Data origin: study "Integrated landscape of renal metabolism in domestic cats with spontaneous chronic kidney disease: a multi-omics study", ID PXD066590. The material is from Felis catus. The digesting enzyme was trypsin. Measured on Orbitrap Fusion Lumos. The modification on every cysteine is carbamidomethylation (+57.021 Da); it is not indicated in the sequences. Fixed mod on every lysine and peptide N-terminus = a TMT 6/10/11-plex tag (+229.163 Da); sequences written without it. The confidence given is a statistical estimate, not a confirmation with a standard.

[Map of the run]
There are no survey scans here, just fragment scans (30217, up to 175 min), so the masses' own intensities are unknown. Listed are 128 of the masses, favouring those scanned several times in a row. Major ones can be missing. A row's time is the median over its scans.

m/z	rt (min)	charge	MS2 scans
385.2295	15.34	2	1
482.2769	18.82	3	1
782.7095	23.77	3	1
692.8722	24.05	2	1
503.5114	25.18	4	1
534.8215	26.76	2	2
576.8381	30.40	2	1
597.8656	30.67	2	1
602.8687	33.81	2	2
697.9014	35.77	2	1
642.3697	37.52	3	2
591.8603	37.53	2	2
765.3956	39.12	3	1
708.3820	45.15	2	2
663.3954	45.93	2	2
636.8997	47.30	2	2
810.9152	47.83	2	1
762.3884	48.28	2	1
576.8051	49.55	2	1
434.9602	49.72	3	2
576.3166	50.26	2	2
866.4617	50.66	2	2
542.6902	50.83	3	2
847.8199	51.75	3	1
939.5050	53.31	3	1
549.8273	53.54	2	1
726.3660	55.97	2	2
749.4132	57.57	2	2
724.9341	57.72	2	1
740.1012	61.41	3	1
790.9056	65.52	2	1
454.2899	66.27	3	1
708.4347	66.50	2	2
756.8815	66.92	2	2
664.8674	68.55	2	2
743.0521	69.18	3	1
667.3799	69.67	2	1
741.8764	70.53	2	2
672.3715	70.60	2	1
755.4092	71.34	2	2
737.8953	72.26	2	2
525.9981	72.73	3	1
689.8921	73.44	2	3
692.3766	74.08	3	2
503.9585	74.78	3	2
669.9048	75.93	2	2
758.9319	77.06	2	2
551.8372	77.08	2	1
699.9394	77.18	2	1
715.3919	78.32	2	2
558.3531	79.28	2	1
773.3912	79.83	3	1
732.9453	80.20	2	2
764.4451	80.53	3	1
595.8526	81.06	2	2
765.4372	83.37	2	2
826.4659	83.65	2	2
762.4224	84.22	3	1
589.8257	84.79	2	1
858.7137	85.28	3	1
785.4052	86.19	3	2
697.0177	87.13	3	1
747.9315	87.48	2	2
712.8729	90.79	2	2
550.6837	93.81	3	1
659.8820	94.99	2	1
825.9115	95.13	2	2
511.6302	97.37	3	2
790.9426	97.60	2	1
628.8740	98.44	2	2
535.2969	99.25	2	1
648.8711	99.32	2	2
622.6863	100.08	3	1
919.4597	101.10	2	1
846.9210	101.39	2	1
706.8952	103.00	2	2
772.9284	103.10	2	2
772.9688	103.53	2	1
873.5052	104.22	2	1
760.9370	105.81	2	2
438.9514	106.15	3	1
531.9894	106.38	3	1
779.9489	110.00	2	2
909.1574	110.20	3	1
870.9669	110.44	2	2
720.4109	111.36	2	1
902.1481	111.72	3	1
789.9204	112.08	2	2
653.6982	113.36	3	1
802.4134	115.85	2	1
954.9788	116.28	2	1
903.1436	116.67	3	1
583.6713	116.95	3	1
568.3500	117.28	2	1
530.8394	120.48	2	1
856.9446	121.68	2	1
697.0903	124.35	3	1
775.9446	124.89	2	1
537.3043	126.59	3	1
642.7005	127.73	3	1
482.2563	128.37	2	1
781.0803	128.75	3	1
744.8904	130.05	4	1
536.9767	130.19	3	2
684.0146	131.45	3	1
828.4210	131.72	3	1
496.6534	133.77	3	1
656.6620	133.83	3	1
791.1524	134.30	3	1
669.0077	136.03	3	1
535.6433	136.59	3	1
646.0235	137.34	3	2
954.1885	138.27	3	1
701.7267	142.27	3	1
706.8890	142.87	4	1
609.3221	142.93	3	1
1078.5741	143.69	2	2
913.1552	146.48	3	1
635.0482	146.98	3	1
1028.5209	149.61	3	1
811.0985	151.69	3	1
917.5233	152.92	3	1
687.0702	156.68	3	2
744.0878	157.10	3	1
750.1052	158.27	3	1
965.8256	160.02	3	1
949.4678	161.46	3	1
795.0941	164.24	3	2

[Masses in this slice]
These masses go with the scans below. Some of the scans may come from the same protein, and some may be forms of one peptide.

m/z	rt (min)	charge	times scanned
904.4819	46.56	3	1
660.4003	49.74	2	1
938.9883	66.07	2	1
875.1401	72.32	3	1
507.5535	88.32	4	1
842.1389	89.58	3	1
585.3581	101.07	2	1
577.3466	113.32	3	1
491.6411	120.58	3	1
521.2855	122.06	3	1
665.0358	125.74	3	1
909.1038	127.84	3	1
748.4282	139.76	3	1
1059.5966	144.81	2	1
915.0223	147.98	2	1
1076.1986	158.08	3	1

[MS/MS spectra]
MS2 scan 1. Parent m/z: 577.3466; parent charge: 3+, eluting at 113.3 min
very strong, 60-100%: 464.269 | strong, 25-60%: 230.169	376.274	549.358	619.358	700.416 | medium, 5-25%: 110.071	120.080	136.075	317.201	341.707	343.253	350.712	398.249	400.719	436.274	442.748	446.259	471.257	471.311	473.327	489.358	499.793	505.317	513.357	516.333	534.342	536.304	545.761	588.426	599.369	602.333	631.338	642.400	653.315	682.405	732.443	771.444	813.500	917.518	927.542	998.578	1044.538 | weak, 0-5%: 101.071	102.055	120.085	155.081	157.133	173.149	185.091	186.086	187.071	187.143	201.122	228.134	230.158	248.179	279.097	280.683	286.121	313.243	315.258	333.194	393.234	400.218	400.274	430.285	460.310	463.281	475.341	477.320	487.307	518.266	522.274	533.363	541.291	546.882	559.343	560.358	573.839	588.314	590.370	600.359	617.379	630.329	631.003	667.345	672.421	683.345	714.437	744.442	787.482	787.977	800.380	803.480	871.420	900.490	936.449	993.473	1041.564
Assigned peaks: 376.274 = y1; 505.317 = y2; 619.358 = y3; 732.443 = y4; 803.480 = y5; 917.518 = y6; 343.253 = b1; 471.311 = b2; 599.369 = b3; 700.416 = b4; 813.500 = b5; 927.542 = b6; 998.578 = b7; 487.307 = y2-H2O; 602.333 = y3-NH3; 714.437 = y4-H2O; 393.234 = y5-H2O++; 900.490 = y6-NH3; 682.405 = b4-H2O; 315.258 = a1; 672.421 = a4; 400.218 = internal TLNA; 471.257 = internal QQTL; 101.071 = immonium Q; 102.055 = immonium E; 230.169 = tag ion
Rank 1: LQQTLNALNEK
Confidence in the match: very high, 99%
Alternative assignments: none
Source protein: IQ motif containing GTPase activating protein 2 (IQGAP2, A0ABI7Z515)

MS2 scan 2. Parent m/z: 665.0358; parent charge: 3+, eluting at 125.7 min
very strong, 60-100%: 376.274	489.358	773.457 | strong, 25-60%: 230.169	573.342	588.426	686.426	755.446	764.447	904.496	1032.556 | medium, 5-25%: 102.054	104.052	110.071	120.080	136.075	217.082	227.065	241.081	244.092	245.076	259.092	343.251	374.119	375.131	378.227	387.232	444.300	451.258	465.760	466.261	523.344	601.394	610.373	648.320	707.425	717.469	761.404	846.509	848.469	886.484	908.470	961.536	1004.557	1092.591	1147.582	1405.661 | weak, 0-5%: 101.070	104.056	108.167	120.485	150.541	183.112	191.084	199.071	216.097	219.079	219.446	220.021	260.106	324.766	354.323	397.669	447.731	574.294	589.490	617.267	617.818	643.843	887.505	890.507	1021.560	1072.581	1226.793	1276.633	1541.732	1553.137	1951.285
Assigned peaks: 376.274 = y1; 489.358 = y2; 588.426 = y3; 717.469 = y4; 846.509 = y5; 961.536 = y6; 343.251 = b1; 444.300 = b2; 573.342 = b3; 686.426 = b4; 773.457 = b5; 904.496 = b6; 1032.556 = b7; 1147.582 = b8; 1276.633 = b9; 1405.661 = b10; 755.446 = b5-H2O; 886.484 = b6-H2O; 1004.557 = a7; 191.084 = internal SM-CO; 216.097 = internal QD-CO; 217.082 = internal DE-CO; 219.079 = internal SM; 227.065 = internal DE-H2O; 241.081 = internal EE-H2O; 244.092 = internal QD; 245.076 = internal DE; 259.092 = internal EE; 260.106 = internal MQ; 374.119 = internal DEE; 375.131 = internal MQD; 101.070 = immonium Q; 102.054 = immonium E; 104.052 = immonium M; 230.169 = tag ion
Rank 1: LTELSMQDEEVIK
Confidence in the match: very high, 99%
Alternative assignments: none
Source protein: Mitochondrial import inner membrane translocase subunit (TIMM10, A0ABI7ZAG0)

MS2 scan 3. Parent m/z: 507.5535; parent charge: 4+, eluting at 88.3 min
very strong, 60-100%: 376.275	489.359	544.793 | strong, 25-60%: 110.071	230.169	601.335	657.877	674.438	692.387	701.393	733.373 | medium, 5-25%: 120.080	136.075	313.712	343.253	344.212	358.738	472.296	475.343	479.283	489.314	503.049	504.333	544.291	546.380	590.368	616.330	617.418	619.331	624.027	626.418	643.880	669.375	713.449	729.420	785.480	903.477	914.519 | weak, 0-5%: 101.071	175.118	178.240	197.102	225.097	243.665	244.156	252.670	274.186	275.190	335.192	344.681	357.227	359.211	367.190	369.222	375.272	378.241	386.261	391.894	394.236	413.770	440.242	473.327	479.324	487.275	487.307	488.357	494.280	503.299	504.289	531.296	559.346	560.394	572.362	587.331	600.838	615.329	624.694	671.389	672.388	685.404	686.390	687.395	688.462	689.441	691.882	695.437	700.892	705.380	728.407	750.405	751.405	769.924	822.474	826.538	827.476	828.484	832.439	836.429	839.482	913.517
Assigned peaks: 376.275 = y1; 489.359 = y2; 626.418 = y3; 313.712 = y3++; 713.449 = y4; 357.227 = y4++; 826.538 = y5; 413.770 = y5++; 359.211 = b1; 358.738 = b2++; 487.275 = b4++; 544.793 = b5++; 601.335 = b6++; 657.877 = b7++; 701.393 = b8++; 769.924 = b9++; 695.437 = y4-H2O; 692.387 = b8-H2O++; 503.049 = prec-H2O++++; 503.299 = prec-NH3++++; 197.102 = internal SH-CO; 225.097 = internal SH; 110.071 = immonium H; 230.169 = tag ion
Rank 1: EKPCDILSHLK
Confidence in the match: very high, 99%
Alternative assignments: none
Source protein: IQ motif containing GTPase activating protein 2 (IQGAP2, A0ABI7Z515)

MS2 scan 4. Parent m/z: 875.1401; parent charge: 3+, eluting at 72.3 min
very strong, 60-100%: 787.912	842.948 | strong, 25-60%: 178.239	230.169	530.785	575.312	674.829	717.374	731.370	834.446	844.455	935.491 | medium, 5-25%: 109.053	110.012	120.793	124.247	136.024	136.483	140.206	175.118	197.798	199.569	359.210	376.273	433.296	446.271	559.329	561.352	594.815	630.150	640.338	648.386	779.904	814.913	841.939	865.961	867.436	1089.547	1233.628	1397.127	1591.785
Assigned peaks: no assignments
Rank 1: not identified

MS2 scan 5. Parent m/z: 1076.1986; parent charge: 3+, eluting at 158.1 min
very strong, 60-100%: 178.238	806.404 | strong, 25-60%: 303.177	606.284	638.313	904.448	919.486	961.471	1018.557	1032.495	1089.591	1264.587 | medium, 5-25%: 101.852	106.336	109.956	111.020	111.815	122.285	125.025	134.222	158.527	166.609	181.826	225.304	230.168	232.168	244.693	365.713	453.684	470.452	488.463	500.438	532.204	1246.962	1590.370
Assigned peaks: 303.177 = y2; 606.284 = y5; 904.448 = y8; 961.471 = y9; 1032.495 = y10; 1264.587 = y12; 638.313 = b3; 806.404 = b5; 919.486 = b6; 1018.557 = b7; 1089.591 = b8; 532.204 = internal PDGFD; 230.168 = tag ion
Rank 1: YMNPAIVAPDGFDIIDMTAGGQITSDQR as its M+1 isotope
Confidence in the match: high, 90%
Alternative assignments: none
Source protein: IQ motif containing GTPase activating protein 2 (IQGAP2, A0ABI7Z515)

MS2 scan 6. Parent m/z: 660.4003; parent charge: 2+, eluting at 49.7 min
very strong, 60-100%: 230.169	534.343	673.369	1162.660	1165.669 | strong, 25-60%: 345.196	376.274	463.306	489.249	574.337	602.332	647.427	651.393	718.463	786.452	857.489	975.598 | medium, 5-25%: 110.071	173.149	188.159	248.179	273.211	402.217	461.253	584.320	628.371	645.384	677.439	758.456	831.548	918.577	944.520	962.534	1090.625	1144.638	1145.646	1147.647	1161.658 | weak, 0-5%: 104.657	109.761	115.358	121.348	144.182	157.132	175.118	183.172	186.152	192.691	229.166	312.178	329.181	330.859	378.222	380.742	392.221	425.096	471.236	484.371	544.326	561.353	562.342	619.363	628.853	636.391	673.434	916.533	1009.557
Assigned peaks: 376.274 = y1; 463.306 = y2; 534.343 = y3; 647.427 = y4; 718.463 = y5; 831.548 = y6; 918.577 = y7; 975.598 = y8; 345.196 = b1; 402.217 = b2; 489.249 = b3; 602.332 = b4; 673.369 = b5; 786.452 = b6; 857.489 = b7; 944.520 = b8; 471.236 = b3-H2O; 584.320 = b4-H2O; 461.253 = a3; 574.337 = a4; 758.456 = a6; 651.393 = prec-H2O++; 329.181 = internal GSIA; 230.169 = tag ion
Rank 1: DGSIAIASK
Confidence in the match: high, 90%
Alternative assignments: none

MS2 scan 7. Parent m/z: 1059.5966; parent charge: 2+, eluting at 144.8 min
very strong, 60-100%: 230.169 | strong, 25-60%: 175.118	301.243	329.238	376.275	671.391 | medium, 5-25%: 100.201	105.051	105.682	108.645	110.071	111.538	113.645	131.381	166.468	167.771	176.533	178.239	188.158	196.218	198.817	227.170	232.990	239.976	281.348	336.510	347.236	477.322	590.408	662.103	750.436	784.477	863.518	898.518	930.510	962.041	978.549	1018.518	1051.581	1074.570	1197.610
Assigned peaks: 376.275 = y1; 477.322 = y2; 590.408 = y3; 750.436 = y4; 863.518 = y5; 978.549 = y6; 329.238 = b1; 671.391 = b4; 784.477 = b5; 898.518 = b6; 301.243 = a1; 230.169 = tag ion
Rank 1: VVNEINIEDLCLTK
Confidence in the match: very high, 99%
Alternative assignments: none
Source protein: CDGSH iron-sulfur domain-containing protein 2 (A0ABI8A1S3)

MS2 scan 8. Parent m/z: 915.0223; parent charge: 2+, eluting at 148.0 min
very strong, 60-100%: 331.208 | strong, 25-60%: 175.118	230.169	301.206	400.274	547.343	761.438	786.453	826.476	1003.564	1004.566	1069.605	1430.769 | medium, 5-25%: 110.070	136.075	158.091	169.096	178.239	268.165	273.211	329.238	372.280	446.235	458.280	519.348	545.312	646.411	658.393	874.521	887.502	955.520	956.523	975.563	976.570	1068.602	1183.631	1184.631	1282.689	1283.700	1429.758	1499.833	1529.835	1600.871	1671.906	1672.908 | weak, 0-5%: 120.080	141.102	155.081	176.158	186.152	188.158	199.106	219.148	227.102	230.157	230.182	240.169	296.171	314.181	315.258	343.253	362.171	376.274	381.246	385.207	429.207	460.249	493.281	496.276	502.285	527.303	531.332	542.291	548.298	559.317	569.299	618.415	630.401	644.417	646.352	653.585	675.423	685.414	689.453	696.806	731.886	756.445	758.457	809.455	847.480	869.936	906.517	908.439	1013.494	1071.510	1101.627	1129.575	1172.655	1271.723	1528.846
Assigned peaks: 175.118 = y1; 331.208 = y3; 446.235 = y4; 559.317 = y5; 826.476 = y8; 955.520 = y9; 1068.602 = y10; 1183.631 = y11; 1282.689 = y12; 1429.758 = y13; 301.206 = b1; 400.274 = b2; 547.343 = b3; 646.411 = b4; 761.438 = b5; 874.521 = b6; 1003.564 = b7; 158.091 = y1-NH3; 314.181 = y3-NH3; 429.207 = y4-NH3; 542.291 = y5-NH3; 809.455 = y8-NH3; 273.211 = a1; 372.280 = a2; 519.348 = a3; 618.415 = a4; 975.563 = a7; 141.102 = internal PA-CO; 169.096 = internal PA; 199.106 = internal EP-CO; 227.102 = internal EP; 268.165 = internal PAV; 362.171 = internal FVD; 381.246 = internal PAVI; 385.207 = internal VIDG; 496.276 = internal PAVID; 120.080 = immonium F; 230.169 = tag ion; 976.570 = a7 13C; 1004.566 = b7 13C
Rank 1: AVFVDLEPAVIDGVR
Confidence in the match: very high, 99%
Alternative assignments: none
Source protein: a variant or close relative of Tubulin alpha chain (TUBA4A, A0ABI8A487)

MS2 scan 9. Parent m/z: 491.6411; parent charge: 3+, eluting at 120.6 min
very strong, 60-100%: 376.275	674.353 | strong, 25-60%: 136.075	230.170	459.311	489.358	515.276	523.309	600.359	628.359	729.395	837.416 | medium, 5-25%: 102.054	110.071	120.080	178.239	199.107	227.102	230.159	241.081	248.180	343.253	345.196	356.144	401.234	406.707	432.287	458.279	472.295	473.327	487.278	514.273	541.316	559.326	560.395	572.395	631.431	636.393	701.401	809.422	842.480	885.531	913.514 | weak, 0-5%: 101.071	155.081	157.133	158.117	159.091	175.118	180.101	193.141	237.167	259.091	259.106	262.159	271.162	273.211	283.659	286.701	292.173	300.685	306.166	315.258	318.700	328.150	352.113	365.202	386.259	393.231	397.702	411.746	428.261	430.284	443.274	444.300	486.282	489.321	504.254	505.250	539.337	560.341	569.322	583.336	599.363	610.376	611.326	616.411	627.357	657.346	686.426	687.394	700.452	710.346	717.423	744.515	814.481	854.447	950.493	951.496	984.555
Assigned peaks: 376.275 = y1; 489.358 = y2; 560.395 = y3; 631.431 = y4; 744.515 = y5; 343.253 = b1; 472.295 = b2; 600.359 = b3; 729.395 = b4; 842.480 = b5; 913.514 = b6; 984.555 = b7; 315.258 = a1; 444.300 = a2; 701.401 = a4; 814.481 = a5; 101.071 = immonium Q; 102.054 = immonium E; 230.170 = tag ion
Rank 1: IEQELAAIK
Confidence in the match: very high, 99%
Alternative assignments: none
Source protein: Collagen type XII alpha 1 chain (COL12A1, A0ABI7XGY5)

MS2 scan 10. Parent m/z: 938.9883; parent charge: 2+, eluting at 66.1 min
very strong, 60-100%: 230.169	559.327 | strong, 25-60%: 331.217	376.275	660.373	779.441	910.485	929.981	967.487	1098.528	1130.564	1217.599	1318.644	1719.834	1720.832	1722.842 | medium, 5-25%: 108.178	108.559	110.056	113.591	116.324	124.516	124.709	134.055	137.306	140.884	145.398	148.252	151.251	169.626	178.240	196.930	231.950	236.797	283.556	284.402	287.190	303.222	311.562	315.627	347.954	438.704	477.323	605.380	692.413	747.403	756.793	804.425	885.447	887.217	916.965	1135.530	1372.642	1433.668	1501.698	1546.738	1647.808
Assigned peaks: 376.275 = y1; 477.323 = y2; 605.380 = y3; 692.413 = y4; 779.441 = y5; 910.485 = y6; 1130.564 = y8; 1217.599 = y9; 1318.644 = y10; 1433.668 = y11; 1546.738 = y12; 331.217 = b1; 559.327 = b3; 660.373 = b4; 747.403 = b5; 804.425 = b6; 967.487 = b7; 1098.528 = b8; 1501.698 = b12; 303.222 = a1; 929.981 = prec-H2O++; 230.169 = tag ion
Rank 1: TLDTSGYMSSQTK
Confidence in the match: very high, 99%
Alternative assignments: none
Source protein: Carnitine palmitoyltransferase 1A (A0ABI8ASE5)

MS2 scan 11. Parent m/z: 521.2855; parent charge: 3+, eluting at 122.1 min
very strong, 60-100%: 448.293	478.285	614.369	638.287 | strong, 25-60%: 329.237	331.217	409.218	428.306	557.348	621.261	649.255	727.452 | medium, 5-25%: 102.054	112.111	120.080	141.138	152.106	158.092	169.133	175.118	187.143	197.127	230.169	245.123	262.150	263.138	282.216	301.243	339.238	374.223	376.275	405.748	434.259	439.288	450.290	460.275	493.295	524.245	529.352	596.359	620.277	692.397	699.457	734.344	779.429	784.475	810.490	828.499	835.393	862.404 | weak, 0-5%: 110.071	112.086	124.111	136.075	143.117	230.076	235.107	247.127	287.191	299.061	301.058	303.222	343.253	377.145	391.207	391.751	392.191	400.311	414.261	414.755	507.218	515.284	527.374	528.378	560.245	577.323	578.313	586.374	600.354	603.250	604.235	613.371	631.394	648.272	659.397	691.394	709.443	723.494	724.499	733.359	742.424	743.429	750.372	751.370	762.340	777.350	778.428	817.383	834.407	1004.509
Assigned peaks: 175.118 = y1; 262.150 = y2; 409.218 = y3; 524.245 = y4; 621.261 = y5; 734.344 = y6; 835.393 = y7; 329.237 = b1; 428.306 = b2; 557.348 = b3; 614.369 = b4; 727.452 = b5; 828.499 = b6; 158.092 = y1-NH3; 245.123 = y2-NH3; 391.207 = y3-H2O; 392.191 = y3-NH3; 507.218 = y4-NH3; 603.250 = y5-H2O; 604.235 = y5-NH3; 817.383 = y7-H2O; 596.359 = b4-H2O; 709.443 = b5-H2O; 810.490 = b6-H2O; 301.243 = a1; 400.311 = a2; 529.352 = a3; 586.374 = a4; 699.457 = a5; 515.284 = prec-H2O+++; 235.107 = internal FS; 102.054 = immonium E; 112.086 = immonium R-NH3; 120.080 = immonium F; 230.169 = tag ion
Rank 1: VVEGLTIN[-17.0265]DFSR
Confidence in the match: moderate, 70%
Alternative assignments: none
Source protein: Malate dehydrogenase, cytoplasmic (MDH1, Q7YRU4), if the peptide is right

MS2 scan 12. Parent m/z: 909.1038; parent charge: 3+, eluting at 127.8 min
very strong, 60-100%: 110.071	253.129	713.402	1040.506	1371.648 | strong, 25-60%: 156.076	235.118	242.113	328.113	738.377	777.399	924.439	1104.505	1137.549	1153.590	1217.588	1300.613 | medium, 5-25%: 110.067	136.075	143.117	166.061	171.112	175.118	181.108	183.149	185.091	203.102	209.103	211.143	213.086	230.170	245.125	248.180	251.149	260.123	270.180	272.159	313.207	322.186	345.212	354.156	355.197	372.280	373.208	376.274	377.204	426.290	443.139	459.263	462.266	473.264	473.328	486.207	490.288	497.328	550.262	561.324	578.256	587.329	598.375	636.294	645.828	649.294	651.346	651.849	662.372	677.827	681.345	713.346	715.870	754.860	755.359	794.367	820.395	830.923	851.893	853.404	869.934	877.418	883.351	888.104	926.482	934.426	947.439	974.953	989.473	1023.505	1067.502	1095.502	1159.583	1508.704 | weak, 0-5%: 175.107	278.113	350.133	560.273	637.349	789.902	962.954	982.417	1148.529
Assigned peaks: 175.118 = y1; 462.266 = y4; 738.377 = y6; 853.404 = y7; 924.439 = y8; 1023.505 = y9; 1137.549 = y10; 1300.613 = y11; 1371.648 = y12; 1508.704 = y13; 754.860 = y13++; 974.953 = y17++; 377.204 = b1; 490.288 = b2; 561.324 = b3; 662.372 = b4; 777.399 = b5; 989.473 = b7; 1104.505 = b8; 1217.588 = b9; 677.827 = b10++; 713.346 = b11++; 851.893 = b13++; 245.125 = y2-NH3; 560.273 = y10-H2O++; 426.290 = b2-CH4SO; 497.328 = b3-CH4SO; 598.375 = b4-CH4SO; 713.402 = b5-CH4SO; 1040.506 = b8-CH4SO; 1153.590 = b9-CH4SO; 143.117 = internal VA-CO; 171.112 = internal VA; 181.108 = internal HA-CO; 185.091 = internal DP-CO; 209.103 = internal HA; 213.086 = internal DP; 251.149 = internal IH; 278.113 = internal YN; 322.186 = internal IHA; 328.113 = internal DPD; 443.139 = internal DPDD; 486.207 = internal HAYN; 578.256 = internal PDDIH; 649.294 = internal PDDIHA; 110.071 = immonium H; 136.075 = immonium Y; 230.170 = tag ion; 755.359 = y13++ 13C
Rank 1: M[+15.9949]IATDPDDIHAYNVADFESLSR
Confidence in the match: very high, 99%
Alternative assignments: none
Source protein: Collagen type XII alpha 1 chain (COL12A1, A0ABI7XGY5)

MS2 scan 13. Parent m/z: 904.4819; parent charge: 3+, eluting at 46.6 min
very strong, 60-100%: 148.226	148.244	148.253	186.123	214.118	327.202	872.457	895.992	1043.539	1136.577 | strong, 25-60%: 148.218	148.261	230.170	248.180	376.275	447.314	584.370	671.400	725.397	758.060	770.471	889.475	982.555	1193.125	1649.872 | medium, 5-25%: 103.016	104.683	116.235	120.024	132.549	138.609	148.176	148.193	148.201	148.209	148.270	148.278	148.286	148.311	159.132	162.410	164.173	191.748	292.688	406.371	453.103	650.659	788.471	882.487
Assigned peaks: 376.275 = y1; 447.314 = y2; 584.370 = y3; 292.688 = y3++; 671.400 = y4; 770.471 = y5; 982.555 = y7; 327.202 = y4-H2O++; 230.170 = tag ion
Rank 1: NVIIWGNHSSTQYPDVSHAK
Confidence in the match: high, 90%
Alternative assignments: none
Source protein: Malate dehydrogenase, cytoplasmic (MDH1, Q7YRU4)

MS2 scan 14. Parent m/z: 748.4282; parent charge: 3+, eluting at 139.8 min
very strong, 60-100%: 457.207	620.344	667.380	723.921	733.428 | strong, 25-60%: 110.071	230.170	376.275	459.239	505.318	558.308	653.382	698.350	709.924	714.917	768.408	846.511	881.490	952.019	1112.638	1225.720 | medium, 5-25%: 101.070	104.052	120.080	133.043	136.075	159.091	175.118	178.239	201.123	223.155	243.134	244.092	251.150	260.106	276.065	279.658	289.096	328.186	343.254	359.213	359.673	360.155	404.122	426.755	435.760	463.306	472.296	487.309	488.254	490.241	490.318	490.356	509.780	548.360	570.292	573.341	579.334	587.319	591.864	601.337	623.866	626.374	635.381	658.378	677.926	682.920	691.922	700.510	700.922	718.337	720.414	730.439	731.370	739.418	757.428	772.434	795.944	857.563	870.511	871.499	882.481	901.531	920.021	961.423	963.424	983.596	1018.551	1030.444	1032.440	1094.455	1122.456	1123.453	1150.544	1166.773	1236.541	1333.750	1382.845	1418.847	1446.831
Assigned peaks: 376.275 = y1; 490.318 = y2; 653.382 = y3; 768.408 = y4; 881.490 = y5; 1018.551 = y6; 509.780 = y6++; 359.213 = b1; 472.296 = b2; 757.428 = b5; 870.511 = b6; 983.596 = b7; 1112.638 = b8; 1225.720 = b9; 795.944 = b12++; 739.418 = b5-H2O; 110.071 = immonium H; 136.075 = immonium Y; 230.170 = tag ion
Rank 1: ELPSTLLELHLDYNK
Confidence in the match: very high, 99%
Alternative assignments: none
Source protein: Asporin (ASPN, A0ABI7X2L0)
Probable co-eluting peptide: IKPGSM[+15.9949]GTSIPPFDIQIIDEK, charge 4, m/z 748.18; its peaks: 505.318 = y2; 620.344 = y3; 700.510 = b2; 733.428 = y4; 846.511 = y5; 1333.750 = b9; 1446.831 = b10

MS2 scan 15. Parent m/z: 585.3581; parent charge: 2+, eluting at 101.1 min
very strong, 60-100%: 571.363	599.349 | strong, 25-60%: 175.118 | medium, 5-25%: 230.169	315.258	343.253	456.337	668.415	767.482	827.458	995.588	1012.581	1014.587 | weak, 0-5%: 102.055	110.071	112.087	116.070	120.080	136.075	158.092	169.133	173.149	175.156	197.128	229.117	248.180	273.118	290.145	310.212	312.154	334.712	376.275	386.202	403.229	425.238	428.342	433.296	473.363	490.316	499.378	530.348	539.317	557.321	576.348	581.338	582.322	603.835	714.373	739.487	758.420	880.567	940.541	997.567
Assigned peaks: 175.118 = y1; 290.145 = y2; 403.229 = y3; 599.349 = y5; 714.373 = y6; 827.458 = y7; 343.253 = b1; 456.337 = b2; 571.363 = b3; 668.415 = b4; 767.482 = b5; 880.567 = b6; 995.588 = b7; 158.092 = y1-NH3; 273.118 = y2-NH3; 386.202 = y3-NH3; 581.338 = y5-H2O; 582.322 = y5-NH3; 315.258 = a1; 428.342 = a2; 739.487 = a5; 576.348 = prec-H2O++; 169.133 = internal PV-CO; 197.128 = internal PV; 229.117 = internal ID; 310.212 = internal PVL; 312.154 = internal DPV; 425.238 = internal IDPV; 112.087 = immonium R-NH3; 230.169 = tag ion
Rank 1: IIDPVLDR
Confidence in the match: very high, 99%
Alternative assignments: none
Source protein: Tubulin alpha chain (TUBA4A, A0ABI8A487)

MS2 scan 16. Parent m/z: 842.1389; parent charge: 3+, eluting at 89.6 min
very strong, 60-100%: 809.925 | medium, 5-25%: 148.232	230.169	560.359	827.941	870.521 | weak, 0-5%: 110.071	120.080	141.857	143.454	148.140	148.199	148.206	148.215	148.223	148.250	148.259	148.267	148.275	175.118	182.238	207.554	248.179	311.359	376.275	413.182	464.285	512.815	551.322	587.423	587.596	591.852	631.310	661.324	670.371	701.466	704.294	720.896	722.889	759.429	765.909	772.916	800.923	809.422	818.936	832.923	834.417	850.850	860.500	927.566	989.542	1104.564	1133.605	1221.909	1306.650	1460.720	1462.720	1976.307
Assigned peaks: 376.275 = y1; 560.359 = y3; 870.521 = y6; 587.423 = b1; 701.466 = b2; 927.566 = b4; 464.285 = b4++; 512.815 = b5++; 670.371 = b7++; 720.896 = b8++; 827.941 = b10++; 818.936 = b10-H2O++; 230.169 = tag ion
Rank 1: KNPEPWETVDPNVPSK
Confidence in the match: very high, 99%
Alternative assignments: none
Source protein: NMES1 (C15orf48, A0ABI8A3M2)

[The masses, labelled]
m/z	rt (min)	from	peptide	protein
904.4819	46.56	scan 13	NVIIWGNHSSTQYPDVSHAK	MDH1
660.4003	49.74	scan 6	DGSIAIASK	-
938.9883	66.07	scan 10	TLDTSGYMSSQTK	Carnitine palmitoyltransferase 1A (A0ABI8ASE5)
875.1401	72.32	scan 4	unassigned	-
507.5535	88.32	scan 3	EKPCDILSHLK	IQGAP2
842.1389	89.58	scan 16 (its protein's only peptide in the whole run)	KNPEPWETVDPNVPSK	C15orf48 (rests on one peptide)
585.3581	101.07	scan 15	IIDPVLDR	TUBA4A
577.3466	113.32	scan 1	LQQTLNALNEK	IQGAP2
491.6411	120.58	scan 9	IEQELAAIK	COL12A1
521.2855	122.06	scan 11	VVEGLTIN[-17.0265]DFSR (uncertain)	MDH1, if the peptide is right
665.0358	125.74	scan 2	LTELSMQDEEVIK	TIMM10
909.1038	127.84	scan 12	M[+15.9949]IATDPDDIHAYNVADFESLSR	COL12A1
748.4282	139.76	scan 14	ELPSTLLELHLDYNK	ASPN
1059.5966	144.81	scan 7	VVNEINIEDLCLTK	CDGSH iron-sulfur domain-containing protein 2 (A0ABI8A1S3)
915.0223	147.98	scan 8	AVFVDLEPAVIDGVR	a variant or close relative of TUBA4A
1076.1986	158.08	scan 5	YMNPAIVAPDGFDIIDMTAGGQITSDQR as its M+1 isotope	IQGAP2

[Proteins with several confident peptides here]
- Scans 1, 3 and 5: 3 peptides of IQ motif containing GTPase activating protein 2 (IQGAP2, A0ABI7Z515). These scans cover residues 600-610, 1156-1183 and 1469-1479 of its 1623 residues.
- Scans 8 and 15: 2 peptides of Tubulin alpha chain (TUBA4A, A0ABI8A487) or of its close relatives.
- Scans 9 and 12: 2 peptides of Collagen type XII alpha 1 chain (COL12A1, A0ABI7XGY5). These scans cover residues 620-628 and 1345-1366 of its 3062 residues.